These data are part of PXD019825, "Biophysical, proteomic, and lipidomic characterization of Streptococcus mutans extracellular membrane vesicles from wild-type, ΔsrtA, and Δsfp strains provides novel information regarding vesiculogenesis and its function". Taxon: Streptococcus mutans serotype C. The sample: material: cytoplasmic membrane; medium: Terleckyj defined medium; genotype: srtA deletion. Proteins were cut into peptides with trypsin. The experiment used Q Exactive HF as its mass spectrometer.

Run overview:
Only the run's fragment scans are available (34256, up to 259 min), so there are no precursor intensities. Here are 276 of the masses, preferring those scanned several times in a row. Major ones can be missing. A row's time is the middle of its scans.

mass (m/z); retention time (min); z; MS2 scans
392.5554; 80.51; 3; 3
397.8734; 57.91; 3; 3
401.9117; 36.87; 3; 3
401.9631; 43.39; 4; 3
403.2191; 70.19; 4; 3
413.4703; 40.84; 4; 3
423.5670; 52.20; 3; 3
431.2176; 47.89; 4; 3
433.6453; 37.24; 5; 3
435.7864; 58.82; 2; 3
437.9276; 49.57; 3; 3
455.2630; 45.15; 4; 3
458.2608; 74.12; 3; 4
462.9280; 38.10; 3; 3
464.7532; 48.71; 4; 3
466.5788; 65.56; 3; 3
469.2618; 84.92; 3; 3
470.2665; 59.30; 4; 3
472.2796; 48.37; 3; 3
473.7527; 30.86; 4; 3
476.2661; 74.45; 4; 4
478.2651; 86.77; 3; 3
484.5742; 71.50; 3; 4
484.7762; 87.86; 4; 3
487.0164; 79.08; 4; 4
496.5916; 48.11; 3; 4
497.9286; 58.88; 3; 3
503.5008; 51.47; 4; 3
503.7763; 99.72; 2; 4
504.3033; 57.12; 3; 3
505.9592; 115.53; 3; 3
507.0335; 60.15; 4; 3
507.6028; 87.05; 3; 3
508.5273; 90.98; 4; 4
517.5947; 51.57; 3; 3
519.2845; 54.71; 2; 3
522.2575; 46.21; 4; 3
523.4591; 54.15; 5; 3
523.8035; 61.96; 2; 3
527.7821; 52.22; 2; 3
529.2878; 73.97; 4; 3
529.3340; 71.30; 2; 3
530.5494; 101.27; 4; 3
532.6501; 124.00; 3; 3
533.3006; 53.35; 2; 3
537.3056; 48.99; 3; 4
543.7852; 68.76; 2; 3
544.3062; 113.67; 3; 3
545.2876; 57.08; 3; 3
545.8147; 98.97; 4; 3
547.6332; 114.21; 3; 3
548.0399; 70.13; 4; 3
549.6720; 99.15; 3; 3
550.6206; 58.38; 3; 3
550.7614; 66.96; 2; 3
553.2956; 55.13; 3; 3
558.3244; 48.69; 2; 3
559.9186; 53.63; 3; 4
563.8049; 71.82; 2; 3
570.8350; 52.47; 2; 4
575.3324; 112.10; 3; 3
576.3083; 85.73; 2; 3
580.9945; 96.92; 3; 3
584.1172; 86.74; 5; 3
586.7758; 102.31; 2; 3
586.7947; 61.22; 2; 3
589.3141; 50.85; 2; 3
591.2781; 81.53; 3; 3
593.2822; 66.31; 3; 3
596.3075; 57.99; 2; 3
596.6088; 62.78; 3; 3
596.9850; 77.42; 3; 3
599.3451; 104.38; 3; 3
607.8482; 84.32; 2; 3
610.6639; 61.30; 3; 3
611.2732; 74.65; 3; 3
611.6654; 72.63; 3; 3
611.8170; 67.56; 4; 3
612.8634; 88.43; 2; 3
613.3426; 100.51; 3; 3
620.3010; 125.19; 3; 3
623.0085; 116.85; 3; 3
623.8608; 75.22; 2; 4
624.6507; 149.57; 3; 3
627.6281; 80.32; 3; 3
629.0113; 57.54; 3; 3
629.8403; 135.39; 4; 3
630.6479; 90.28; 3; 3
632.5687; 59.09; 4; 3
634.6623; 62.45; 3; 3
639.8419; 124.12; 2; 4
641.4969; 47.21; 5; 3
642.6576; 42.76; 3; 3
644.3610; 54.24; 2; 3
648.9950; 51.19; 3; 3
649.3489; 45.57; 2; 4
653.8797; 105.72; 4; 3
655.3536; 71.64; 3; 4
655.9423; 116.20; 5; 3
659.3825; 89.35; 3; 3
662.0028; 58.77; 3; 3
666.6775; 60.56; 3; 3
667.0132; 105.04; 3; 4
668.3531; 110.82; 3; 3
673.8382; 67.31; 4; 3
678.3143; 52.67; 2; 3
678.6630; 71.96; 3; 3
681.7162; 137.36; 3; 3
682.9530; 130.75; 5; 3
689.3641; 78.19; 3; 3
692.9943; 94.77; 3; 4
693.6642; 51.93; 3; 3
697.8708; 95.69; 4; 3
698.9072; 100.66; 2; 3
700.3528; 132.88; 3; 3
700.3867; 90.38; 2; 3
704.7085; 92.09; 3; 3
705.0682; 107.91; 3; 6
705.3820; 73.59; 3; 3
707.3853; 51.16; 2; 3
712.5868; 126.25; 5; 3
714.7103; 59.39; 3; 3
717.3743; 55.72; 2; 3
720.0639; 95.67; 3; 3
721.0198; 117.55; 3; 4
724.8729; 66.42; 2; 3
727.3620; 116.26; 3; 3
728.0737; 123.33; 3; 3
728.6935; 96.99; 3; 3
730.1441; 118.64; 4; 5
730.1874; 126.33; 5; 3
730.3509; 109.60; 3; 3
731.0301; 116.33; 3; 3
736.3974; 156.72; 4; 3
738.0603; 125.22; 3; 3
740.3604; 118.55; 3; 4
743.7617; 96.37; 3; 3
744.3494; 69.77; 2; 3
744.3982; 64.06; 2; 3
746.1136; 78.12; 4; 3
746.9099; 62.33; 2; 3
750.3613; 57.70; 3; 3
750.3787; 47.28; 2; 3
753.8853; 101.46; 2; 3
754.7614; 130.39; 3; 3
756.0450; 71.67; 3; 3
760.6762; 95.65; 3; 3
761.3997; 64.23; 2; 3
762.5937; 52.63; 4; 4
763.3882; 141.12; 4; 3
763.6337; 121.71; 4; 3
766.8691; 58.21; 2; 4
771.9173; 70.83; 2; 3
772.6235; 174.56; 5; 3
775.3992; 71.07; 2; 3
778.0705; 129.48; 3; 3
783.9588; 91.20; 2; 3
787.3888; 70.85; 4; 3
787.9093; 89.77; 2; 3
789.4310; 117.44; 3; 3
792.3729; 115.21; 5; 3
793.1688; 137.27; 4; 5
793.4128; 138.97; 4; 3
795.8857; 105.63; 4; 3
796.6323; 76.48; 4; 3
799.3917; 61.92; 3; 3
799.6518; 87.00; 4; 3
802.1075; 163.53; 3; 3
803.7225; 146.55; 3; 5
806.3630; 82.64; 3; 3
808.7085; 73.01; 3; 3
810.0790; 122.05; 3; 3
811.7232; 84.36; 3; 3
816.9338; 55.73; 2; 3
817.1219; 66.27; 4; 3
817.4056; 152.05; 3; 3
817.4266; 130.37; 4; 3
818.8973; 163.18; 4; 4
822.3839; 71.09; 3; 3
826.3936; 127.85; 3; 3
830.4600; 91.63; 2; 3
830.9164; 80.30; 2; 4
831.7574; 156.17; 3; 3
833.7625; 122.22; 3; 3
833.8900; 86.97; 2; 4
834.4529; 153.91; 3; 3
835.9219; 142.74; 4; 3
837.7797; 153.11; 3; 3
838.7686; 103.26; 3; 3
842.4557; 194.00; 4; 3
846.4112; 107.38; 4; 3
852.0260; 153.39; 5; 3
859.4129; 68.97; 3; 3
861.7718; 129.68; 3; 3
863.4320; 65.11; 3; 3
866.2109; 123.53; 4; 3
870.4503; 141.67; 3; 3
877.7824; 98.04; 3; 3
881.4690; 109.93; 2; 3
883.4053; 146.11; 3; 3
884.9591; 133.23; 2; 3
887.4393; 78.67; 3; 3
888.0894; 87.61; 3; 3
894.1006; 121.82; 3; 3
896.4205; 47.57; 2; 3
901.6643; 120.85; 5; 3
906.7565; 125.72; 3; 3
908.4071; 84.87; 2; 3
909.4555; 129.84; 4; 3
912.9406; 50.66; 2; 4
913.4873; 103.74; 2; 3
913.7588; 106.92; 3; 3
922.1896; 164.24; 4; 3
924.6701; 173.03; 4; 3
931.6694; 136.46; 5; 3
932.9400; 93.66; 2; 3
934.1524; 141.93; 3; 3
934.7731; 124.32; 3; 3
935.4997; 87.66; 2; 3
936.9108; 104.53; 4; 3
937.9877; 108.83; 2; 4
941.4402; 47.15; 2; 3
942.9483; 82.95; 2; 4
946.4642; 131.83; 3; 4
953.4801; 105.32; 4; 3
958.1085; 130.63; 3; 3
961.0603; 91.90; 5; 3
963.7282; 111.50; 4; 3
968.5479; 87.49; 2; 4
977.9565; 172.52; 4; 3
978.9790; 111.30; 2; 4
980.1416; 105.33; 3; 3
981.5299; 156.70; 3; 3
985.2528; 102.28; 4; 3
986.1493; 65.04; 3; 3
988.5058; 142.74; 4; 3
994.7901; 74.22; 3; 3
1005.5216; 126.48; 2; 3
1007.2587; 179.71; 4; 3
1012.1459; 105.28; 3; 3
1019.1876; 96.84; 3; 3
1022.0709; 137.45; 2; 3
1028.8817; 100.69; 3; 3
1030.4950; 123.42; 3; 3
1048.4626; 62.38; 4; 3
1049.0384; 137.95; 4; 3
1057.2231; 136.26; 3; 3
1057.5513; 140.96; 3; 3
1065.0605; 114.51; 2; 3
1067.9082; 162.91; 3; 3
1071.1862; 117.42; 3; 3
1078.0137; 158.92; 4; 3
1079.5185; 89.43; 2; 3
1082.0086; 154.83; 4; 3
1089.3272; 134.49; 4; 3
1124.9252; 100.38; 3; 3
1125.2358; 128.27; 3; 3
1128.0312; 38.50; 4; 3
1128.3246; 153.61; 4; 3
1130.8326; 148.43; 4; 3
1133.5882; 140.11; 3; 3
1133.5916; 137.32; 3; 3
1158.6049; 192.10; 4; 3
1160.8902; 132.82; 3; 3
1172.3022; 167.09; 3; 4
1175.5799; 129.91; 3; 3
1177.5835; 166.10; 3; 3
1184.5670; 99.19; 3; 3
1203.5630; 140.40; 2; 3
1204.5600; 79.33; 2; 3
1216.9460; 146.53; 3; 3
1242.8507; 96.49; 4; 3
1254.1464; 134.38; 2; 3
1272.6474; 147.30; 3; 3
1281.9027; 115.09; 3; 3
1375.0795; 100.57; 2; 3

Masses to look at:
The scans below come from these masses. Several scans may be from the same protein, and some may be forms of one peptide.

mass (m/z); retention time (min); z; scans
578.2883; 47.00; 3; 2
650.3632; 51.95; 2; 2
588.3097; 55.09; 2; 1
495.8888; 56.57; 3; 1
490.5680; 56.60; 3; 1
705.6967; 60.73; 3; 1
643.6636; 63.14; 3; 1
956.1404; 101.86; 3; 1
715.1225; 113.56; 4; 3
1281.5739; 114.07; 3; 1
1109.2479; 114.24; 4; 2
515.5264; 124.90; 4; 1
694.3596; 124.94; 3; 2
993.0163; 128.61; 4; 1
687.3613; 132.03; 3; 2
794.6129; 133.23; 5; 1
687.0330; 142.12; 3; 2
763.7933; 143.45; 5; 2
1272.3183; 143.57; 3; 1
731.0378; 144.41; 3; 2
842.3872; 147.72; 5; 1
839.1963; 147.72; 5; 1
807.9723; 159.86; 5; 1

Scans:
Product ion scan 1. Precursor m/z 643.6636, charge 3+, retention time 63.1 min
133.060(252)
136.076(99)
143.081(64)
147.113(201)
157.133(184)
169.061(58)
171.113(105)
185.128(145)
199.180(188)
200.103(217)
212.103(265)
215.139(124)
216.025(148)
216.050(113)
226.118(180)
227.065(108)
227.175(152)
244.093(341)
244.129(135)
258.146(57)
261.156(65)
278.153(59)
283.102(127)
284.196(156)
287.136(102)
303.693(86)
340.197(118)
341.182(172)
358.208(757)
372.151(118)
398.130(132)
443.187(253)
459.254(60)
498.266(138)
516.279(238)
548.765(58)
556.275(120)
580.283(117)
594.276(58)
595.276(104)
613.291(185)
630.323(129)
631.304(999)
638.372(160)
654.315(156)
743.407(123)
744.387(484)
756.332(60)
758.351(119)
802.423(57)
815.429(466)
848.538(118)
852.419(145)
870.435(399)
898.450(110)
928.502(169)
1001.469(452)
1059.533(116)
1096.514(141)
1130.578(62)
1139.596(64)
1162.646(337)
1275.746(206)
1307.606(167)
Peptide candidates:
1) DQQAIDKAMIALDGTPNK - high
Source protein: Enolase (eno, Q8DTS9)
Annotated peaks:
| m/z | ion |
|---|---|
| 147.113 | y_1 |
| 261.156 | y_2 |
| 358.208 | y_3 |
| 459.254 | y_4 |
| 516.279 | y_5 |
| 631.304 | y_6 |
| 744.387 | y_7 |
| 815.429 | y_8 |
| 928.502 | y_9 |
| 1059.533 | y_10 |
| 1130.578 | y_11 |
| 244.093 | b_2 |
| 372.151 | b_3 |
| 443.187 | b_4 |
| 556.275 | b_5 |
| 870.435 | b_8 |
| 1001.469 | b_9 |
| 244.129 | y_2-17 |
| 340.197 | y_3-18 |
| 341.182 | y_3-17 |
| 498.266 | y_5-18 |
| 613.291 | y_6-18 |
| 227.065 | b_2-17 |
| 852.419 | b_8-18 |
| 157.133 | int. AI-28 |
| 185.128 | int. AI |
| 200.103 | int. QA |
| 212.103 | int. PN |

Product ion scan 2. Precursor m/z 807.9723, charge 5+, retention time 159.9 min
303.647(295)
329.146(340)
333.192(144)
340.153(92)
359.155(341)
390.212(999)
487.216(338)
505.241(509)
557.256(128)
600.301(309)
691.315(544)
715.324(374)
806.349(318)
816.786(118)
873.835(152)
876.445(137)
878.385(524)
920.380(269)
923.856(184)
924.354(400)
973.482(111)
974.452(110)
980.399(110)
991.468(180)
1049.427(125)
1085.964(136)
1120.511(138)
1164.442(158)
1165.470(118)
Peptide candidates:
1) SAAEQIDYIEELVNKYPIITIEDAMDENDWDGWK with a sodium ion in place of a proton (+21.982 Da) (unlocalised) - fairly high
Source protein: Enolase (eno, Q8DTS9)
Annotated peaks:
| m/z | ion |
|---|---|
| 333.192 | y_2 |
| 390.212 | y_3 |
| 505.241 | y_4 |
| 691.315 | y_5 |
| 806.349 | y_6 |
| 920.380 | y_7 |
| 1049.427 | y_8 |
| 1164.442 | y_9 |
| 816.786 | y_13(2+) |
| 923.856 | y_15(2+) |
| 980.399 | y_16(2+) |
| 359.155 | b_4 |
| 487.216 | b_5 |
| 600.301 | b_6 |
| 715.324 | b_7 |
| 878.385 | b_8 |
| 991.468 | b_9 |
| 1120.511 | b_10 |
| 974.452 | b_9-17 |
| 973.482 | b_17-18(2+) |
| 329.146 | int. AEQ |
| 924.354 | y_15(2+) isotope |

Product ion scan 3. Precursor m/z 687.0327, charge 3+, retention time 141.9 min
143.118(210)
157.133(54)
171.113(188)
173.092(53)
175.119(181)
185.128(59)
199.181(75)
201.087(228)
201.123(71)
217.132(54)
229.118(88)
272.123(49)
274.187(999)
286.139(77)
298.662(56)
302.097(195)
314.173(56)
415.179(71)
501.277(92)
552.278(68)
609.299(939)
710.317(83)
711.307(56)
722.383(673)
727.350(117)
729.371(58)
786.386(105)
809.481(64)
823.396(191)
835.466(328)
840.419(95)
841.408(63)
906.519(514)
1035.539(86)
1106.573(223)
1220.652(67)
Peptide candidates:
1) AVDNVNNIIAEALIGYDVR - high
Source protein: Enolase (eno, Q8DTS9)
Annotated peaks:
| m/z | ion |
|---|---|
| 175.119 | y_1 |
| 274.187 | y_2 |
| 552.278 | y_4 |
| 609.299 | y_5 |
| 722.383 | y_6 |
| 835.466 | y_7 |
| 1035.539 | y_9 |
| 1106.573 | y_10 |
| 171.113 | b_2 |
| 286.139 | b_3 |
| 840.419 | b_8 |
| 710.317 | b_7-17 |
| 823.396 | b_8-17 |
| 143.118 | a_2 |
| 157.133 | int. IA-28 |
| 173.092 | int. AE-28 |
| 185.128 | int. IA |
| 201.087 | int. AE |
| 272.123 | int. AEA |
| 314.173 | int. IAE |

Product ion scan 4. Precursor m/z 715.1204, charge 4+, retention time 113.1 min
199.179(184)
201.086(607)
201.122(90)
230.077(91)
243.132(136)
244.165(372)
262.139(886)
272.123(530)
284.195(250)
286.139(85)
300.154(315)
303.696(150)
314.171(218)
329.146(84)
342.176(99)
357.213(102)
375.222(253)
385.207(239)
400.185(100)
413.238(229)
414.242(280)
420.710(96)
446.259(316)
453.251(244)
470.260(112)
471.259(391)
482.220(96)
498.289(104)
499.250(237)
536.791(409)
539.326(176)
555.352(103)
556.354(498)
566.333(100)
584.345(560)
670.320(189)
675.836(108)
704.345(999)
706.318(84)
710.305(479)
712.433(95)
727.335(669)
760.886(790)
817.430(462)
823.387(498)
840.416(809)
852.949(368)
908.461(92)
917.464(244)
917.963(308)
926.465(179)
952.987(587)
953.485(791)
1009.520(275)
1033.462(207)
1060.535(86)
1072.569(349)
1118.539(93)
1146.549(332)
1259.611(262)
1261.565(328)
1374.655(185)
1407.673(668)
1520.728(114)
Against scan 3, the neutral mass is about 798.38 Da heavier. Shared peaks include scan 3's b_3 and b_8. Shifted by that mass: scan 3's y_2 to 1072.569 (y_9 here), y_5 to 1407.673 (y_12 here).
Peptide candidates:
1) AVDNVNNIIAEALIGYDVRDQQAIDK - high
Source protein: Enolase (eno, Q8DTS9)
Annotated peaks:
| m/z | ion |
|---|---|
| 262.139 | y_2 |
| 375.222 | y_3 |
| 446.259 | y_4 |
| 1072.569 | y_9 |
| 536.791 | y_9(2+) |
| 675.836 | y_11(2+) |
| 1407.673 | y_12 |
| 704.345 | y_12(2+) |
| 760.886 | y_13(2+) |
| 817.430 | y_14(2+) |
| 852.949 | y_15(2+) |
| 917.464 | y_16(2+) |
| 952.987 | y_17(2+) |
| 1009.520 | y_18(2+) |
| 286.139 | b_3 |
| 400.185 | b_4 |
| 499.250 | b_5 |
| 727.335 | b_7 |
| 840.416 | b_8 |
| 357.213 | y_3-18 |
| 908.461 | y_16-18(2+) |
| 482.220 | b_5-17 |
| 710.305 | b_7-17 |
| 823.387 | b_8-17 |
| 201.086 | int. AE |
| 230.077 | int. DN |
| 272.123 | int. AEA |
| 284.195 | int. LIG |
| 300.154 | int. AID |
| 314.171 | int. IAE |
| 329.146 | int. VDN |
| 342.176 | int. NNI |
| 385.207 | int. IAEA |
| 917.963 | y_16(2+) isotope |
| 953.485 | y_17(2+) isotope |

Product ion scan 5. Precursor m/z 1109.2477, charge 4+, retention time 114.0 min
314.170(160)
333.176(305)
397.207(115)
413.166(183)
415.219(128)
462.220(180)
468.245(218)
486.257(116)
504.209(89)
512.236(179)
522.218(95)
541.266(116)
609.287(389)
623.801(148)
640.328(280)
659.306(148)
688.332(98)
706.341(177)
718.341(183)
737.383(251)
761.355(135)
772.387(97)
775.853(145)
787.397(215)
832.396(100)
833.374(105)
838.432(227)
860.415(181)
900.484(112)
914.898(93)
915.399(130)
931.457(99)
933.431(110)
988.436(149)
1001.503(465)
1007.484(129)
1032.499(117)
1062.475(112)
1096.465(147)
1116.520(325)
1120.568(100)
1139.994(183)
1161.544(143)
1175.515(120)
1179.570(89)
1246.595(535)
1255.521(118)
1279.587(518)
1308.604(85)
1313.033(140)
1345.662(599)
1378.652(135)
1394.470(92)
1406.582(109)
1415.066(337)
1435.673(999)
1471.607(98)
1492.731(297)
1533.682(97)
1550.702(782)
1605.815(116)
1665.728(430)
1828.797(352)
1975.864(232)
Peptide candidates:
1) AIETAGYKPGEEVFLGFDC[Carbamidomethyl]ASSEFYDN[Deamidated]GVYDYTKFEGEK - high
Source protein: Enolase (eno, Q8DTS9)
Annotated peaks:
| m/z | ion |
|---|---|
| 333.176 | y_3 |
| 462.220 | y_4 |
| 609.287 | y_5 |
| 737.383 | y_6 |
| 838.432 | y_7 |
| 1001.503 | y_8 |
| 1116.520 | y_9 |
| 1279.587 | y_10 |
| 1378.652 | y_11 |
| 1435.673 | y_12 |
| 718.341 | y_12(2+) |
| 1550.702 | y_13 |
| 775.853 | y_13(2+) |
| 1665.728 | y_14 |
| 833.374 | y_14(2+) |
| 1828.797 | y_15 |
| 914.898 | y_15(2+) |
| 1975.864 | y_16 |
| 988.436 | y_16(2+) |
| 1096.465 | y_18(2+) |
| 1139.994 | y_19(2+) |
| 1175.515 | y_20(2+) |
| 1255.521 | y_21(2+) |
| 1313.033 | y_22(2+) |
| 314.170 | b_3 |
| 415.219 | b_4 |
| 486.257 | b_5 |
| 706.341 | b_7 |
| 1246.595 | b_12 |
| 623.801 | b_12(2+) |
| 1345.662 | b_13 |
| 1492.731 | b_14 |
| 1605.815 | b_15 |
| 1533.682 | y_13-17 |
| 397.207 | b_4-18 |
| 468.245 | b_5-18 |
| 688.332 | b_7-18 |
| 413.166 | int. PGEE |
| 512.236 | int. PGEEV |
| 659.306 | int. PGEEVF |
| 915.399 | y_15(2+) isotope |

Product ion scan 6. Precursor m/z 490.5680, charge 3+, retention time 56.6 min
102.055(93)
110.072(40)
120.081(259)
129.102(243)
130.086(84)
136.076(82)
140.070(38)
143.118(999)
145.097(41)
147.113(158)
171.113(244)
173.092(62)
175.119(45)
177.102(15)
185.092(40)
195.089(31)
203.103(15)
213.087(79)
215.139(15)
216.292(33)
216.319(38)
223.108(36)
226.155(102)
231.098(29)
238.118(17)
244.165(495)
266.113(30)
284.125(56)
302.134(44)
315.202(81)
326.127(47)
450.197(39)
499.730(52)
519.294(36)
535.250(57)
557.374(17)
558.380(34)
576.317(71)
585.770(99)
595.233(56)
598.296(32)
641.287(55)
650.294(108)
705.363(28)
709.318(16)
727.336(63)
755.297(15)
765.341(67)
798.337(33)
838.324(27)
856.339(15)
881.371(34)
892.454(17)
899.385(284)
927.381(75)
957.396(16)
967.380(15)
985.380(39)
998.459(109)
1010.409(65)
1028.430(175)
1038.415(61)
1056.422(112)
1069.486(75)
Peptide candidates:
1) GLETAVGDEGGFAPK plus a sodium ion in place of a proton (+21.982 Da), site not determined - fairly high
Source protein: Enolase (eno, Q8DTS9)
Annotated peaks:
| m/z | ion |
|---|---|
| 147.113 | y_1 |
| 244.165 | y_2 |
| 315.202 | y_3 |
| 519.294 | y_5 |
| 576.317 | y_6 |
| 705.363 | y_7 |
| 899.385 | y_9 |
| 450.197 | y_9(2+) |
| 998.459 | y_10 |
| 499.730 | y_10(2+) |
| 1069.486 | y_11 |
| 535.250 | y_11(2+) |
| 585.770 | y_12(2+) |
| 650.294 | y_13(2+) |
| 171.113 | b_2 |
| 765.341 | b_8 |
| 129.102 | y_1-18 |
| 130.086 | y_1-17 |
| 226.155 | y_2-18 |
| 881.371 | y_9-18 |
| 641.287 | y_13-18(2+) |
| 143.118 | a_2 |
| 145.097 | int. TA-28 |
| 173.092 | int. TA |
| 203.103 | int. ET-28 |
| 213.087 | int. ET-18 |
| 231.098 | int. ET |
| 284.125 | int. ETA-18 |
| 302.134 | int. ETA |
| 102.055 | E immonium |
| 120.081 | F immonium |

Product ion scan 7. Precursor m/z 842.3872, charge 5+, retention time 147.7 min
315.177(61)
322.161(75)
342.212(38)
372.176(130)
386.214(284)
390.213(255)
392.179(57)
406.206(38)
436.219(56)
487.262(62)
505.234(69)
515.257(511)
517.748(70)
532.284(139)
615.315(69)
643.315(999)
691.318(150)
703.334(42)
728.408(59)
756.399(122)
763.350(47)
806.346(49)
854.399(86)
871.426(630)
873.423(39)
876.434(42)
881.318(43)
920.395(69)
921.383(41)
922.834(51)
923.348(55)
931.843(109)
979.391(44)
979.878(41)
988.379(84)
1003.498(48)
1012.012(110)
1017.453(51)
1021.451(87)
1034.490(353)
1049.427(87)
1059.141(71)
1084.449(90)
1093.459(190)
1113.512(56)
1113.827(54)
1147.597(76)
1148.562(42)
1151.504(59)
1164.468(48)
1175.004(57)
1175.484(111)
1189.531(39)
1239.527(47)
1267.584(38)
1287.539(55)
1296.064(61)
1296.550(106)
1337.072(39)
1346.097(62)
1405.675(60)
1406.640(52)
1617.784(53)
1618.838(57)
Compared with scan 2, this peptide measures about 172.07 Da heavier. Recurring here: scan 2's y_3, y_4, y_5, y_6, y_7, y_8 and y_9.
Peptide candidates:
1) RSAAEQIDYIEELVNKYPIITIEDAMDENDWDGWK, carrying a calcium ion in place of two protons (+37.947 Da) at an undetermined site - fairly high
Source protein: Enolase (eno, Q8DTS9)
Annotated peaks:
| m/z | ion |
|---|---|
| 390.213 | y_3 |
| 505.234 | y_4 |
| 691.318 | y_5 |
| 806.346 | y_6 |
| 920.395 | y_7 |
| 1049.427 | y_8 |
| 1164.468 | y_9 |
| 881.318 | y_14(2+) |
| 931.843 | y_15(2+) |
| 988.379 | y_16(2+) |
| 1093.459 | y_18(2+) |
| 1175.004 | y_19(2+) |
| 1296.064 | y_21(2+) |
| 1151.504 | y_28(3+) |
| 315.177 | b_3 |
| 386.214 | b_4 |
| 515.257 | b_5 |
| 643.315 | b_6 |
| 322.161 | b_6(2+) |
| 756.399 | b_7 |
| 871.426 | b_8 |
| 436.219 | b_8(2+) |
| 1034.490 | b_9 |
| 517.748 | b_9(2+) |
| 1405.675 | b_12 |
| 703.334 | b_12(2+) |
| 1012.012 | b_17(2+) |
| 922.834 | y_15-18(2+) |
| 979.391 | y_16-18(2+) |
| 979.878 | y_16-17(2+) |
| 1084.449 | y_18-18(2+) |
| 1287.539 | y_21-17(2+) |
| 1337.072 | y_22-17(2+) |
| 854.399 | b_8-17 |
| 1017.453 | b_9-17 |
| 1003.498 | b_17-17(2+) |
| 487.262 | a_5 |
| 728.408 | a_7 |
| 342.212 | int. VNK |
| 372.176 | int. IEE |
| 392.179 | int. IDY |
| 406.206 | int. NKY |

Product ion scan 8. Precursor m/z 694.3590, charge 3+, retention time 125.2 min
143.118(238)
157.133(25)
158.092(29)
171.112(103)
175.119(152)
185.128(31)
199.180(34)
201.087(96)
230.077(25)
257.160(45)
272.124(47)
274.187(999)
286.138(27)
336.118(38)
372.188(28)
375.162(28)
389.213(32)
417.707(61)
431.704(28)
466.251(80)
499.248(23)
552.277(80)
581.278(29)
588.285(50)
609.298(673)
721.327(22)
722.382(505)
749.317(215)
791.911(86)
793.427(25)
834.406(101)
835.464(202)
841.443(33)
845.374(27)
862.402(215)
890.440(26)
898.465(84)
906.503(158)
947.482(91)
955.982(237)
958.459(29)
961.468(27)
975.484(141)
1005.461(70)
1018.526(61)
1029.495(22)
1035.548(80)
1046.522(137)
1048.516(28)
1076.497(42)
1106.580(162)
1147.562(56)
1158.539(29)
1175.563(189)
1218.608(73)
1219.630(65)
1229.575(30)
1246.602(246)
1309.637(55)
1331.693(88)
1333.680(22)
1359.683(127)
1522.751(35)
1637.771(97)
Peptide candidates: not identified

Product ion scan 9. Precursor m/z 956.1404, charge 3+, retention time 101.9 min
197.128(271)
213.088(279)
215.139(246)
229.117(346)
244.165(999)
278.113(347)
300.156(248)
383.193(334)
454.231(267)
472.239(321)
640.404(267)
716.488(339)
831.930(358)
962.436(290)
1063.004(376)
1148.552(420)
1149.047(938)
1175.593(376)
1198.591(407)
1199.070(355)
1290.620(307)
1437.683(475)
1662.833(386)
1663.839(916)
Peptide candidates:
1) GLETAVGDEGGFAPKFDGTEDAVETIIK - fairly high
Source protein: Enolase (eno, Q8DTS9)
Annotated peaks:
| m/z | ion |
|---|---|
| 1175.593 | y_11 |
| 1290.620 | y_12 |
| 1437.683 | y_13 |
| 1662.833 | y_15 |
| 831.930 | y_15(2+) |
| 1148.552 | y_22(2+) |
| 300.156 | b_3 |
| 472.239 | b_5 |
| 383.193 | b_4-18 |
| 454.231 | b_5-18 |
| 1149.047 | y_22(2+) isotope |

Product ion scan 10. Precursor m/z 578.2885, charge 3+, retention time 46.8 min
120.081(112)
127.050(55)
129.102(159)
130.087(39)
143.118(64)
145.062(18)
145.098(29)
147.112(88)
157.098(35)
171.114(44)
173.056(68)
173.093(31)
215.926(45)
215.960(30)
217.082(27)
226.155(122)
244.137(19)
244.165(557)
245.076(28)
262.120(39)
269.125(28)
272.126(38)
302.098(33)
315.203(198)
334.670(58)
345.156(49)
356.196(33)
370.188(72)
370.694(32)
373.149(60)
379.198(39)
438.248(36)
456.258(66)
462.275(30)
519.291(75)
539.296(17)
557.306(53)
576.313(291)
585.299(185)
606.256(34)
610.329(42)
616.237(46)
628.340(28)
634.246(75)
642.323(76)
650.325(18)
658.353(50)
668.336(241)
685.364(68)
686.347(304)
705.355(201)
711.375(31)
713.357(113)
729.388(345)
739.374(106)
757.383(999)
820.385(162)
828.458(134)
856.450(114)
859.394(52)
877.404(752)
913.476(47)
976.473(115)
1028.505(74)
Against scan 6, this peptide measures about 263.16 Da heavier. The peaks in common include scan 6's y_1, y_2, y_3, y_5, y_6 and y_7. Shifted by that mass: that scan's b_8 to 1028.505 (b_10 here).
Peptide candidates:
1) ERGLETAVGDEGGFAPK - high
Source protein: Enolase (eno, Q8DTS9)
Annotated peaks:
| m/z | ion |
|---|---|
| 147.112 | y_1 |
| 244.165 | y_2 |
| 315.203 | y_3 |
| 462.275 | y_4 |
| 519.291 | y_5 |
| 576.313 | y_6 |
| 705.355 | y_7 |
| 820.385 | y_8 |
| 877.404 | y_9 |
| 976.473 | y_10 |
| 456.258 | b_4 |
| 585.299 | b_5 |
| 686.347 | b_6 |
| 757.383 | b_7 |
| 379.198 | b_7(2+) |
| 856.450 | b_8 |
| 913.476 | b_9 |
| 1028.505 | b_10 |
| 129.102 | y_1-18 |
| 130.087 | y_1-17 |
| 226.155 | y_2-18 |
| 859.394 | y_9-18 |
| 269.125 | b_2-17 |
| 438.248 | b_4-18 |
| 668.336 | b_6-18 |
| 334.670 | b_6-18(2+) |
| 739.374 | b_7-18 |
| 370.188 | b_7-18(2+) |
| 557.306 | a_5 |
| 658.353 | a_6 |
| 729.388 | a_7 |
| 828.458 | a_8 |
| 143.118 | int. GL-28 |
| 145.062 | int. GD-28 |
| 145.098 | int. TA-28 |
| 157.098 | int. VG |
| 171.114 | int. GL |
| 173.056 | int. GD |
| 173.093 | int. TA |
| 217.082 | int. DE-28 |
| 245.076 | int. DE |
| 262.120 | int. GGF |
| 272.126 | int. VGD |
| 302.098 | int. GDE |
| 120.081 | F immonium |

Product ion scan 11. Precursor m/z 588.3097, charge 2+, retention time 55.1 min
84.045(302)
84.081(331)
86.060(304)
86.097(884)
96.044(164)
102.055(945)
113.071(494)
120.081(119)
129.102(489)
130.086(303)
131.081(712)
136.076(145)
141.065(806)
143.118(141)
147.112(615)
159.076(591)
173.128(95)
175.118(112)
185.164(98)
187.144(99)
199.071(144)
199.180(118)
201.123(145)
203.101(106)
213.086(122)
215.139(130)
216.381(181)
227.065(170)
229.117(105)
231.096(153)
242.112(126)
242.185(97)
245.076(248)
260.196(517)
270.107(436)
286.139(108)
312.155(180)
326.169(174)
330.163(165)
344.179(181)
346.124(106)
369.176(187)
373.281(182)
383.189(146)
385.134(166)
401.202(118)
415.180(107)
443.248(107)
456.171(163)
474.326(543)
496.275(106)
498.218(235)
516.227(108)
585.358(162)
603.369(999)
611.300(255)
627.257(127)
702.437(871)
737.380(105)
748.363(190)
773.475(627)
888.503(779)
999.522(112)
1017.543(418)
Peptide candidates:
1) GTEDAVETIIK - high
Source protein: Enolase (eno, Q8DTS9)
Annotated peaks:
| m/z | ion |
|---|---|
| 147.112 | y_1 |
| 260.196 | y_2 |
| 373.281 | y_3 |
| 474.326 | y_4 |
| 603.369 | y_5 |
| 702.437 | y_6 |
| 773.475 | y_7 |
| 888.503 | y_8 |
| 1017.543 | y_9 |
| 159.076 | b_2 |
| 129.102 | y_1-18 |
| 130.086 | y_1-17 |
| 242.185 | y_2-18 |
| 585.358 | y_5-18 |
| 141.065 | b_2-18 |
| 270.107 | b_3-18 |
| 385.134 | b_4-18 |
| 456.171 | b_5-18 |
| 131.081 | a_2 |
| 187.144 | int. TI-28 |
| 201.123 | int. VE-28 |
| 203.101 | int. TE-28 |
| 213.086 | int. TE-18 |
| 215.139 | int. TI |
| 227.065 | int. ED-18 |
| 229.117 | int. VE |
| 231.096 | int. TE |
| 245.076 | int. ED |
| 286.139 | int. DAV |
| 312.155 | int. VET-18 |
| 326.169 | int. ETI-18 |
| 330.163 | int. VET |
| 344.179 | int. ETI |
| 346.124 | int. TED |
| 401.202 | int. AVET |
| 415.180 | int. EDAV |
| 443.248 | int. VETI |
| 84.045 | E-18 immonium |
| 84.081 | K-17 immonium |
| 86.097 | L/I immonium |
| 102.055 | E immonium |

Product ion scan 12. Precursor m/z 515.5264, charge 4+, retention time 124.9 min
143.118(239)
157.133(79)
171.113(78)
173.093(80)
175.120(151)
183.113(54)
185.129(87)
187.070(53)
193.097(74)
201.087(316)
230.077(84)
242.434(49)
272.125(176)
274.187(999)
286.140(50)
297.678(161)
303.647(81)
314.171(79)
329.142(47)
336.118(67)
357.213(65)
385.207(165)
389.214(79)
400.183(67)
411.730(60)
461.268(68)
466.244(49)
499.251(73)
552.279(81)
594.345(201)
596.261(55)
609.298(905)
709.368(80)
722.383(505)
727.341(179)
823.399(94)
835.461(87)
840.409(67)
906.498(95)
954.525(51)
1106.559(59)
Same neutral mass as scan 3, in a different charge state, but 17 min earlier. Shared peaks include that scan's b_2, b_3, y_1, y_2, y_4, y_5, y_6 and y_7.
Peptide candidates:
1) AVDNVNNIIAEALIGYDVR - high
Source protein: Enolase (eno, Q8DTS9)
Annotated peaks:
| m/z | ion |
|---|---|
| 175.120 | y_1 |
| 274.187 | y_2 |
| 389.214 | y_3 |
| 552.279 | y_4 |
| 609.298 | y_5 |
| 722.383 | y_6 |
| 835.461 | y_7 |
| 906.498 | y_8 |
| 171.113 | b_2 |
| 286.140 | b_3 |
| 400.183 | b_4 |
| 499.251 | b_5 |
| 727.341 | b_7 |
| 596.261 | b_6-17 |
| 823.399 | b_8-17 |
| 143.118 | a_2 |
| 157.133 | int. IA-28 |
| 173.093 | int. AE-28 |
| 185.129 | int. IA |
| 201.087 | int. AE |
| 230.077 | int. DN |
| 272.125 | int. AEA |
| 314.171 | int. IAE |
| 336.118 | int. GYD |
| 385.207 | int. IAEA |

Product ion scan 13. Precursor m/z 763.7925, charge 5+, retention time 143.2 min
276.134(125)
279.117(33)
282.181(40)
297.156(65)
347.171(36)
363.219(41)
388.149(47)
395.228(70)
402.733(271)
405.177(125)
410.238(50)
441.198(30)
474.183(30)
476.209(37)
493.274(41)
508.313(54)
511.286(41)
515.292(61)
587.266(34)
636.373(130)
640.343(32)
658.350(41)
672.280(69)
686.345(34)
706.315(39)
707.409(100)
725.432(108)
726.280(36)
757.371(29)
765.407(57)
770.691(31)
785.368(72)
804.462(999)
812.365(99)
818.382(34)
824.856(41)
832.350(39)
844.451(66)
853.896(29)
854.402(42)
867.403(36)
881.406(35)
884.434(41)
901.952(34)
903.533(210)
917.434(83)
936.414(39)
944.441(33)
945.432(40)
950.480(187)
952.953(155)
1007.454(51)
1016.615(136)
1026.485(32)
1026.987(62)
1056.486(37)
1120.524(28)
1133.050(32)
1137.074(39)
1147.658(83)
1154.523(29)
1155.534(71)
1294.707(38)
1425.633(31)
Peptide candidates:
1) VLPTPMMNIINGGSHSDAPIAFQEFM[Oxidation]IVPAGAPTFK - low
Source protein: Enolase (eno, Q8DTS9), if the peptide is right
Annotated peaks:
| m/z | ion |
|---|---|
| 395.228 | y_3 |
| 1294.707 | y_12 |
| 508.313 | b_5 |
| 884.434 | b_8 |
| 867.403 | b_8-17 |

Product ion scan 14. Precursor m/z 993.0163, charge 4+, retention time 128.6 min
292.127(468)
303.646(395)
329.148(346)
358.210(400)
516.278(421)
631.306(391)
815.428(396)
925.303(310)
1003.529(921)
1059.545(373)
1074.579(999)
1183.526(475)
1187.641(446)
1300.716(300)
Relative to scan 1, the neutral mass is about 2040.07 Da heavier. Recurring here: scan 1's y_3, y_5, y_6, y_8 and y_10.
Peptide candidates:
1) AVDNVNNIIAEALIGYDVRDQQAIDKAMIALDGTPNK - low
Source protein: Enolase (eno, Q8DTS9), if the peptide is right
Annotated peaks:
| m/z | ion |
|---|---|
| 358.210 | y_3 |
| 516.278 | y_5 |
| 631.306 | y_6 |
| 815.428 | y_8 |
| 1059.545 | y_10 |
| 329.148 | int. VDN |

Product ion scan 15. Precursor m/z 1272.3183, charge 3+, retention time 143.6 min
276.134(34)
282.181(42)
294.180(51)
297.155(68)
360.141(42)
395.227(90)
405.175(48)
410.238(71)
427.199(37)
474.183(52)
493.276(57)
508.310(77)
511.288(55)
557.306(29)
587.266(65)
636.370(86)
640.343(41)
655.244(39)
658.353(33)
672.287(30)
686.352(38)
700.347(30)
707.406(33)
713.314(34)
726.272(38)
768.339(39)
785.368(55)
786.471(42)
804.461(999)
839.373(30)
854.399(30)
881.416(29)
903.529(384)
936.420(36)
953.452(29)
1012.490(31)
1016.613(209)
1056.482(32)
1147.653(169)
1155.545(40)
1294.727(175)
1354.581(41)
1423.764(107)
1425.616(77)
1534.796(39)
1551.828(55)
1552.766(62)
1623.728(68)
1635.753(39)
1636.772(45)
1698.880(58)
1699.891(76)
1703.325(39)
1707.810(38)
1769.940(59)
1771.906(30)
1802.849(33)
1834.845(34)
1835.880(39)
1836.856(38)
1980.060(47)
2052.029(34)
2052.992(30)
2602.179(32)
Peptide candidates:
1) VLPTPMMNIINGGSHSDAPIAFQEFM[Oxidation]IVPAGAPTFK - low
Source protein: Enolase (eno, Q8DTS9), if the peptide is right
Annotated peaks:
| m/z | ion |
|---|---|
| 294.180 | y_2 |
| 395.227 | y_3 |
| 1698.880 | y_15 |
| 1980.060 | y_18 |
| 508.310 | b_5 |
| 1835.880 | b_18 |
| 1699.891 | y_15 isotope |

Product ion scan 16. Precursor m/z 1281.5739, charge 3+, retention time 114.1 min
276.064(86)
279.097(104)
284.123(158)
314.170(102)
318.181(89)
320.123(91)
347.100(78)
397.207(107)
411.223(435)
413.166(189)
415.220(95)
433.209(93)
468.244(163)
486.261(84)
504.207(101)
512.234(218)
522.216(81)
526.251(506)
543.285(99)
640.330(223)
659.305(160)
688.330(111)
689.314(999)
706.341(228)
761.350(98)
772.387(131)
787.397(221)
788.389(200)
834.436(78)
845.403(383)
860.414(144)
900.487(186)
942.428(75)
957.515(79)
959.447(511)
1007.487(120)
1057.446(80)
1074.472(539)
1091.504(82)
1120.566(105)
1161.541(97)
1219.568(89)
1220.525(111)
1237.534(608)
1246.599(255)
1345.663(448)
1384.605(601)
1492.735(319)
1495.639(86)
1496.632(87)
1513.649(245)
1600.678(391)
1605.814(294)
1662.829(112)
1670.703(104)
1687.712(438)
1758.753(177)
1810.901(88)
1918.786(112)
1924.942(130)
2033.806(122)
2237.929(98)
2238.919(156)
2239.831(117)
Relative to scan 5, the neutral mass is about 591.26 Da lighter. Recurring here: that scan's b_3, b_4, b_5, b_7, b_12, b_13, b_14 and b_15. Moved by the same mass: that scan's y_13 to 959.447 (y_8 here), y_14 to 1074.472 (y_9 here), y_15 to 1237.534 (y_10 here), y_16 to 1384.605 (y_11 here).
Peptide candidates:
1) AIETAGYKPGEEVFLGFDC[Carbamidomethyl]ASSEFYDNGVYDYTK - high
Source protein: Enolase (eno, Q8DTS9)
Annotated peaks:
| m/z | ion |
|---|---|
| 411.223 | y_3 |
| 526.251 | y_4 |
| 689.314 | y_5 |
| 788.389 | y_6 |
| 845.403 | y_7 |
| 959.447 | y_8 |
| 1074.472 | y_9 |
| 1237.534 | y_10 |
| 1384.605 | y_11 |
| 1513.649 | y_12 |
| 1600.678 | y_13 |
| 1687.712 | y_14 |
| 1758.753 | y_15 |
| 1918.786 | y_16 |
| 2033.806 | y_17 |
| 314.170 | b_3 |
| 415.220 | b_4 |
| 486.261 | b_5 |
| 543.285 | b_6 |
| 706.341 | b_7 |
| 834.436 | b_8 |
| 1246.599 | b_12 |
| 1345.663 | b_13 |
| 1492.735 | b_14 |
| 1605.814 | b_15 |
| 1662.829 | b_16 |
| 1924.942 | b_18 |
| 942.428 | y_8-17 |
| 1057.446 | y_9-17 |
| 1220.525 | y_10-17 |
| 1495.639 | y_12-18 |
| 1496.632 | y_12-17 |
| 1670.703 | y_14-17 |
| 397.207 | b_4-18 |
| 468.244 | b_5-18 |
| 688.330 | b_7-18 |
| 276.064 | int. DC[Carbamidomethyl] |
| 279.097 | int. YD |
| 284.123 | int. PGE |
| 318.181 | int. FLG |
| 320.123 | int. GFD |
| 347.100 | int. DC[Carbamidomethyl]A |
| 413.166 | int. PGEE |
| 433.209 | int. LGFD |
| 512.234 | int. PGEEV |
| 659.305 | int. PGEEVF |

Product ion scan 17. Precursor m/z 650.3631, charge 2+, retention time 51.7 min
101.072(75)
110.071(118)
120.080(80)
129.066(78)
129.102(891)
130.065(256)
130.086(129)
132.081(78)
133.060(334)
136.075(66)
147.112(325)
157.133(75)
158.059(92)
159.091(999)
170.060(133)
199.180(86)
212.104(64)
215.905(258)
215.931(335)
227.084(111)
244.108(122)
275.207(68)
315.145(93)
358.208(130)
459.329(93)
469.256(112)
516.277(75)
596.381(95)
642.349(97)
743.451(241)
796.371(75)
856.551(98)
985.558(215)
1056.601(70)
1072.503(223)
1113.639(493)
Peptide candidates:
1) WGAEIFHALKK - high
Source protein: Enolase (eno, Q8DTS9)
Annotated peaks:
| m/z | ion |
|---|---|
| 147.112 | y_1 |
| 275.207 | y_2 |
| 459.329 | y_4 |
| 596.381 | y_5 |
| 743.451 | y_6 |
| 1113.639 | y_10 |
| 244.108 | b_2 |
| 315.145 | b_3 |
| 129.102 | y_1-18 |
| 130.086 | y_1-17 |
| 101.072 | int. GA-28 |
| 129.066 | int. GA |
| 469.256 | int. IFHA |
| 110.071 | H immonium |
| 120.080 | F immonium |
| 159.091 | W immonium |

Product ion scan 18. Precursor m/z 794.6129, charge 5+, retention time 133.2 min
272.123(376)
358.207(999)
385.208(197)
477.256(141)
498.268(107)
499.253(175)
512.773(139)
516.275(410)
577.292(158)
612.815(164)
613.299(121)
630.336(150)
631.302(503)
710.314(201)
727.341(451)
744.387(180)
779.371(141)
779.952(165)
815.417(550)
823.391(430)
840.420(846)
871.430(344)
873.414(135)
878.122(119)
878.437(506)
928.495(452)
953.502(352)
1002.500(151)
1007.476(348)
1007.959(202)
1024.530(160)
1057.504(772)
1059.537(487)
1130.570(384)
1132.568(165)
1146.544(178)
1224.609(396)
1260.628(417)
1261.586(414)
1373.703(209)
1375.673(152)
Compared with scan 4, the neutral mass is about 1111.58 Da heavier. Recurring here: scan 4's b_5, b_7 and b_8. Moved by the same mass: scan 4's y_2 to 1373.703 (y_13 here).
Peptide candidates:
1) AVDNVNNIIAEALIGYDVRDQQAIDKAMIALDGTPNK - fairly high
Source protein: Enolase (eno, Q8DTS9)
Annotated peaks:
| m/z | ion |
|---|---|
| 358.207 | y_3 |
| 516.275 | y_5 |
| 631.302 | y_6 |
| 744.387 | y_7 |
| 815.417 | y_8 |
| 928.495 | y_9 |
| 1059.537 | y_10 |
| 1130.570 | y_11 |
| 1373.703 | y_13 |
| 878.122 | y_24(3+) |
| 499.253 | b_5 |
| 613.299 | b_6 |
| 727.341 | b_7 |
| 840.420 | b_8 |
| 953.502 | b_9 |
| 1024.530 | b_10 |
| 1224.609 | b_12 |
| 498.268 | y_5-18 |
| 710.314 | b_7-17 |
| 823.391 | b_8-17 |
| 272.123 | int. AEA |
| 385.208 | int. IAEA |

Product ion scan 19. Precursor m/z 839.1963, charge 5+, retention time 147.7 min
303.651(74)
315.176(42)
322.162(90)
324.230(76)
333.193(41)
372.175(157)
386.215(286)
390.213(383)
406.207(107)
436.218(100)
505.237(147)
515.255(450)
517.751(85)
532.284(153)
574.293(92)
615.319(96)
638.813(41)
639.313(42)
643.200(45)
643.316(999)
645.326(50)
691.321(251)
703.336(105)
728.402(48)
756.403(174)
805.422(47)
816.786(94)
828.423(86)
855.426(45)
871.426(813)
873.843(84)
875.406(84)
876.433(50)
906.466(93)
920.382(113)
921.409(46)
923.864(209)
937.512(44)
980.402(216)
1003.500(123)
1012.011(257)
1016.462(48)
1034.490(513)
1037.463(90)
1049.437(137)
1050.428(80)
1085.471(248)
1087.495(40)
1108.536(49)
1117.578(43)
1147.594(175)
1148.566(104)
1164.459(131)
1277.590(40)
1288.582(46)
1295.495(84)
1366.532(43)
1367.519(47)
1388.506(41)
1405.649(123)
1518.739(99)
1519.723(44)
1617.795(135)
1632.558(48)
Compared with scan 2, the neutral mass is about 156.12 Da heavier. Recurring here: scan 2's y_4, y_5, y_7, y_8, y_9, y_13(2+), y_15(2+) and y_16(2+). Moved by the same mass: that scan's b_7 to 871.426 (b_8 here), b_8 to 1034.490 (b_9 here), b_9 to 1147.594 (b_10 here).
Peptide candidates:
1) RSAAEQIDYIEELVNKYPIITIEDAMDENDWDGWK with a sodium ion in place of a proton (+21.982 Da); the site is not settled - fairly high
Source protein: Enolase (eno, Q8DTS9)
Annotated peaks:
| m/z | ion |
|---|---|
| 333.193 | y_2 |
| 390.213 | y_3 |
| 505.237 | y_4 |
| 691.321 | y_5 |
| 920.382 | y_7 |
| 1049.437 | y_8 |
| 1164.459 | y_9 |
| 1295.495 | y_10 |
| 1366.532 | y_11 |
| 1632.558 | y_13 |
| 816.786 | y_13(2+) |
| 923.864 | y_15(2+) |
| 980.402 | y_16(2+) |
| 1085.471 | y_18(2+) |
| 315.176 | b_3 |
| 386.215 | b_4 |
| 515.255 | b_5 |
| 643.316 | b_6 |
| 322.162 | b_6(2+) |
| 756.403 | b_7 |
| 871.426 | b_8 |
| 436.218 | b_8(2+) |
| 1034.490 | b_9 |
| 517.751 | b_9(2+) |
| 1147.594 | b_10 |
| 574.293 | b_10(2+) |
| 638.813 | b_11(2+) |
| 1405.649 | b_12 |
| 703.336 | b_12(2+) |
| 1518.739 | b_13 |
| 1617.795 | b_14 |
| 1012.011 | b_17(2+) |
| 1016.462 | b_9-18 |
| 1003.500 | b_17-17(2+) |
| 615.319 | a_6 |
| 728.402 | a_7 |
| 324.230 | int. PII |
| 372.175 | int. IEE |
| 406.207 | int. NKY |
| 639.313 | b_11(2+) isotope |

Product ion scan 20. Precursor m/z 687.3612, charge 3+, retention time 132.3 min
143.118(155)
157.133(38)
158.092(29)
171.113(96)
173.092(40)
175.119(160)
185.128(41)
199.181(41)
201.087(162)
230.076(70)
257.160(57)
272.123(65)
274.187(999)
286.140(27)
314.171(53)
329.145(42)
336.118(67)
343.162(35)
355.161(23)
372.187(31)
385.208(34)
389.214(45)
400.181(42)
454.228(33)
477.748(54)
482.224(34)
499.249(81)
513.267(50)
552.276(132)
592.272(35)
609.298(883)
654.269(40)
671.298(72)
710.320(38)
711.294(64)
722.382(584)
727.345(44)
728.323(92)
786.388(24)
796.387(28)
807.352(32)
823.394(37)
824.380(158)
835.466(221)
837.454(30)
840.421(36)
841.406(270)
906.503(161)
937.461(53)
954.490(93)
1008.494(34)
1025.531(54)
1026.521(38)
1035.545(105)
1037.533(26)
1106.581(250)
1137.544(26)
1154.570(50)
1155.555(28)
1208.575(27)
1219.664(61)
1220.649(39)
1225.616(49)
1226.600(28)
Compared with scan 12, this peptide measures about 0.99 Da heavier. The peaks in common include that scan's y_1, y_2, y_3, y_4, y_5, y_6, y_7 and y_8. Moved by the same mass: scan 12's b_7 to 728.323.
Peptide candidates:
1) AVDNVN[Deamidated]NIIAEALIGYDVR - low
2) AVDNVNN[Deamidated]IIAEALIGYDVR - low
Source protein: Enolase (eno, Q8DTS9)
Annotated peaks, assuming the first:
| m/z | ion |
|---|---|
| 175.119 | y_1 |
| 274.187 | y_2 |
| 389.214 | y_3 |
| 552.276 | y_4 |
| 609.298 | y_5 |
| 722.382 | y_6 |
| 835.466 | y_7 |
| 906.503 | y_8 |
| 1035.545 | y_9 |
| 1106.581 | y_10 |
| 1219.664 | y_11 |
| 171.113 | b_2 |
| 286.140 | b_3 |
| 400.181 | b_4 |
| 499.249 | b_5 |
| 728.323 | b_7 |
| 841.406 | b_8 |
| 954.490 | b_9 |
| 1025.531 | b_10 |
| 1154.570 | b_11 |
| 1225.616 | b_12 |
| 158.092 | y_1-17 |
| 257.160 | y_2-17 |
| 372.187 | y_3-17 |
| 592.272 | y_5-17 |
| 482.224 | b_5-17 |
| 711.294 | b_7-17 |
| 823.394 | b_8-18 |
| 824.380 | b_8-17 |
| 937.461 | b_9-17 |
| 1008.494 | b_10-17 |
| 1137.544 | b_11-17 |
| 1208.575 | b_12-17 |
| 143.118 | a_2 |
| 157.133 | int. IA-28 |
| 173.092 | int. AE-28 |
| 185.128 | int. IA |
| 201.087 | int. AE |
| 230.076 | int. DN |
| 272.123 | int. AEA |
| 314.171 | int. IAE |
| 329.145 | int. VDN |
| 336.118 | int. GYD |
| 343.162 | int. N[Deamidated]NI |
| 385.208 | int. IAEA |

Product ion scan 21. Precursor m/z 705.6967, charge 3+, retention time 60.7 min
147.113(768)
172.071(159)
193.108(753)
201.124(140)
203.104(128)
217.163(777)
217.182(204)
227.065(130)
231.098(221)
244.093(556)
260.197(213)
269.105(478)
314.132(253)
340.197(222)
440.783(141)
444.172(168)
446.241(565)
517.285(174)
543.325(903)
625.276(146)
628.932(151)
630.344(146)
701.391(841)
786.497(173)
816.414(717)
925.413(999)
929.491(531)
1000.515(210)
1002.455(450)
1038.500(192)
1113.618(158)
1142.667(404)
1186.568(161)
Peptide candidates:
1) DQQ[Deamidated]AIDKAMIALDGTPNKGK - fairly high
Source protein: Enolase (eno, Q8DTS9)
Annotated peaks:
| m/z | ion |
|---|---|
| 147.113 | y_1 |
| 543.325 | y_5 |
| 701.391 | y_7 |
| 816.414 | y_8 |
| 929.491 | y_9 |
| 1113.618 | y_11 |
| 1000.515 | y_19(2+) |
| 244.093 | b_2 |
| 444.172 | b_4 |
| 1002.455 | b_9 |
| 1186.568 | b_11 |
| 227.065 | b_2-17 |
| 340.197 | int. PNK |

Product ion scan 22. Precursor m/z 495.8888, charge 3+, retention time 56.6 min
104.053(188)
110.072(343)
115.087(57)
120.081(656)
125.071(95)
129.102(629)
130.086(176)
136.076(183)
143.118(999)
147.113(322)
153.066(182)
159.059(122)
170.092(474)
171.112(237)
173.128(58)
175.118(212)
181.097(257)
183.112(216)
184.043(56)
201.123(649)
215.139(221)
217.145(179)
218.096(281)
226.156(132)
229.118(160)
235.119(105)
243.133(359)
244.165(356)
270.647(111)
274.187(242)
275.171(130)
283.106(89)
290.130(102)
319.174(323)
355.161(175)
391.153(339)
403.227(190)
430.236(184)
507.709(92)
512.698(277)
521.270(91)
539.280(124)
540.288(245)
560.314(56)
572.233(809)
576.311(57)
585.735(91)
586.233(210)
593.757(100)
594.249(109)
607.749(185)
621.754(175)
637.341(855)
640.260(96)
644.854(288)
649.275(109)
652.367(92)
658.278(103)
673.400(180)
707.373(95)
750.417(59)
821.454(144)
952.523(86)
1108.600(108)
Peptide candidates:
1) GLETAVGDEGGFAPK with a calcium ion in place of two protons (+37.947 Da) (unlocalised) - low
Source protein: Enolase (eno, Q8DTS9), if the peptide is right
Annotated peaks:
| m/z | ion |
|---|---|
| 147.113 | y_1 |
| 244.165 | y_2 |
| 576.311 | y_6 |
| 507.709 | y_10(2+) |
| 593.757 | y_12(2+) |
| 658.278 | y_13(2+) |
| 171.112 | b_2 |
| 129.102 | y_1-18 |
| 130.086 | y_1-17 |
| 226.156 | y_2-18 |
| 649.275 | y_13-18(2+) |
| 143.118 | a_2 |
| 120.081 | F immonium |

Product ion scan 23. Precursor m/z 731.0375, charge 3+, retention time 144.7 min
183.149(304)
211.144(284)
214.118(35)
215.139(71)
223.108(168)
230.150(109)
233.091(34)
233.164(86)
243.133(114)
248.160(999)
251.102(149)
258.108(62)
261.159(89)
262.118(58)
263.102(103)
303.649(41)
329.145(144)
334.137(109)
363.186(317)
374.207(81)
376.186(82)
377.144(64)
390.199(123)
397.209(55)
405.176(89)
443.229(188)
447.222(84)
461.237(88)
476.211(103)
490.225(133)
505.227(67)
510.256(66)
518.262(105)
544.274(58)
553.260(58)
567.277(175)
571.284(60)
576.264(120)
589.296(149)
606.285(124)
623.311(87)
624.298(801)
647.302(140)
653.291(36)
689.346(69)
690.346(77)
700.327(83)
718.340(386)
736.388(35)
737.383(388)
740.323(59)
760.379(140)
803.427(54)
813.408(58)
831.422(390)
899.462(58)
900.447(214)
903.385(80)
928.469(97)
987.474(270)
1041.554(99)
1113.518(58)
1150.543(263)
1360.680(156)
Peptide candidates:
1) AAADFLEIPLYSYLGGFN[Deamidated]TK - high
Source protein: Enolase (eno, Q8DTS9)
Annotated peaks:
| m/z | ion |
|---|---|
| 248.160 | y_2 |
| 363.186 | y_3 |
| 510.256 | y_4 |
| 567.277 | y_5 |
| 624.298 | y_6 |
| 737.383 | y_7 |
| 900.447 | y_8 |
| 987.474 | y_9 |
| 1150.543 | y_10 |
| 1360.680 | y_12 |
| 214.118 | b_3 |
| 329.145 | b_4 |
| 476.211 | b_5 |
| 589.296 | b_6 |
| 718.340 | b_7 |
| 831.422 | b_8 |
| 928.469 | b_9 |
| 1041.554 | b_10 |
| 230.150 | y_2-18 |
| 606.285 | y_6-18 |
| 303.649 | y_6-18(2+) |
| 623.311 | y_11-18(2+) |
| 571.284 | b_6-18 |
| 700.327 | b_7-18 |
| 813.408 | b_8-18 |
| 690.346 | a_7 |
| 803.427 | a_8 |
| 183.149 | int. IP-28 |
| 211.144 | int. IP |
| 215.139 | int. LE-28 |
| 223.108 | int. YS-28 |
| 233.091 | int. YS-18 |
| 233.164 | int. FL-28 |
| 243.133 | int. LE |
| 251.102 | int. YS |
| 258.108 | int. AAD |
| 261.159 | int. FL |
| 262.118 | int. GGF |
| 263.102 | int. DF |
| 334.137 | int. ADF |
| 374.207 | int. PLY |
| 376.186 | int. DFL |
| 377.144 | int. GGFN[Deamidated] |
| 390.199 | int. FLE |
| 405.176 | int. AADF |
| 447.222 | int. ADFL |
| 461.237 | int. PLYS |
| 505.227 | int. DFLE |

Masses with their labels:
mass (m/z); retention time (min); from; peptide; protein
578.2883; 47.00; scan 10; ERGLETAVGDEGGFAPK; eno
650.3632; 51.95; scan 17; WGAEIFHALKK; eno
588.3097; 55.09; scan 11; GTEDAVETIIK; eno
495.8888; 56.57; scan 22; GLETAVGDEGGFAPK + a calcium ion in place of two protons (+37.947 Da) (site open) (only a guess); eno, if the peptide is right
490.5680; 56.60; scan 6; GLETAVGDEGGFAPK + a sodium ion in place of a proton (+21.982 Da) (site open); eno
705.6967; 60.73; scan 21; DQQ[Deamidated]AIDKAMIALDGTPNKGK; eno
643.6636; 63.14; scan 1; DQQAIDKAMIALDGTPNK; eno
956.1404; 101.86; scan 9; GLETAVGDEGGFAPKFDGTEDAVETIIK; eno
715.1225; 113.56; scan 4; AVDNVNNIIAEALIGYDVRDQQAIDK; eno
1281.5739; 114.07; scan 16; AIETAGYKPGEEVFLGFDC[Carbamidomethyl]ASSEFYDNGVYDYTK; eno
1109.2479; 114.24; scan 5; AIETAGYKPGEEVFLGFDC[Carbamidomethyl]ASSEFYDN[Deamidated]GVYDYTKFEGEK; eno
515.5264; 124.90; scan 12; AVDNVNNIIAEALIGYDVR; eno
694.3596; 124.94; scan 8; unknown; -
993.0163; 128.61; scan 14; AVDNVNNIIAEALIGYDVRDQQAIDKAMIALDGTPNK (uncertain); eno, if the peptide is right
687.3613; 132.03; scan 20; AVDNVN[Deamidated]NIIAEALIGYDVR (site uncertain); eno
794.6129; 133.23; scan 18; AVDNVNNIIAEALIGYDVRDQQAIDKAMIALDGTPNK; eno
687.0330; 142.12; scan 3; AVDNVNNIIAEALIGYDVR; eno
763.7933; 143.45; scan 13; VLPTPMMNIINGGSHSDAPIAFQEFM[Oxidation]IVPAGAPTFK (uncertain); eno, if the peptide is right
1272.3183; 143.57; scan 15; VLPTPMMNIINGGSHSDAPIAFQEFM[Oxidation]IVPAGAPTFK (uncertain); eno, if the peptide is right
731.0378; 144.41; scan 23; AAADFLEIPLYSYLGGFN[Deamidated]TK; eno
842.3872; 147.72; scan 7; RSAAEQIDYIEELVNKYPIITIEDAMDENDWDGWK + a calcium ion in place of two protons (+37.947 Da) (site open); eno
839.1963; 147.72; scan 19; RSAAEQIDYIEELVNKYPIITIEDAMDENDWDGWK and a sodium ion in place of a proton (+21.982 Da), position not fixed by the fragments; eno
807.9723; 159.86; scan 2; SAAEQIDYIEELVNKYPIITIEDAMDENDWDGWK plus a sodium ion in place of a proton (+21.982 Da), site not determined; eno

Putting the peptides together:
- Scans 1, 2, 3, 4, 5, 6, 7, 9, 10, 11, 12, 16, 17, 18, 19, 20, 21 and 23: 15 peptides of Enolase (eno, Q8DTS9). These scans cover residues 67-105, 121-140, 181-191, 195-263 and 267-301 of its 432 residues. Scans 13, 14, 15 and 22 may belong here too.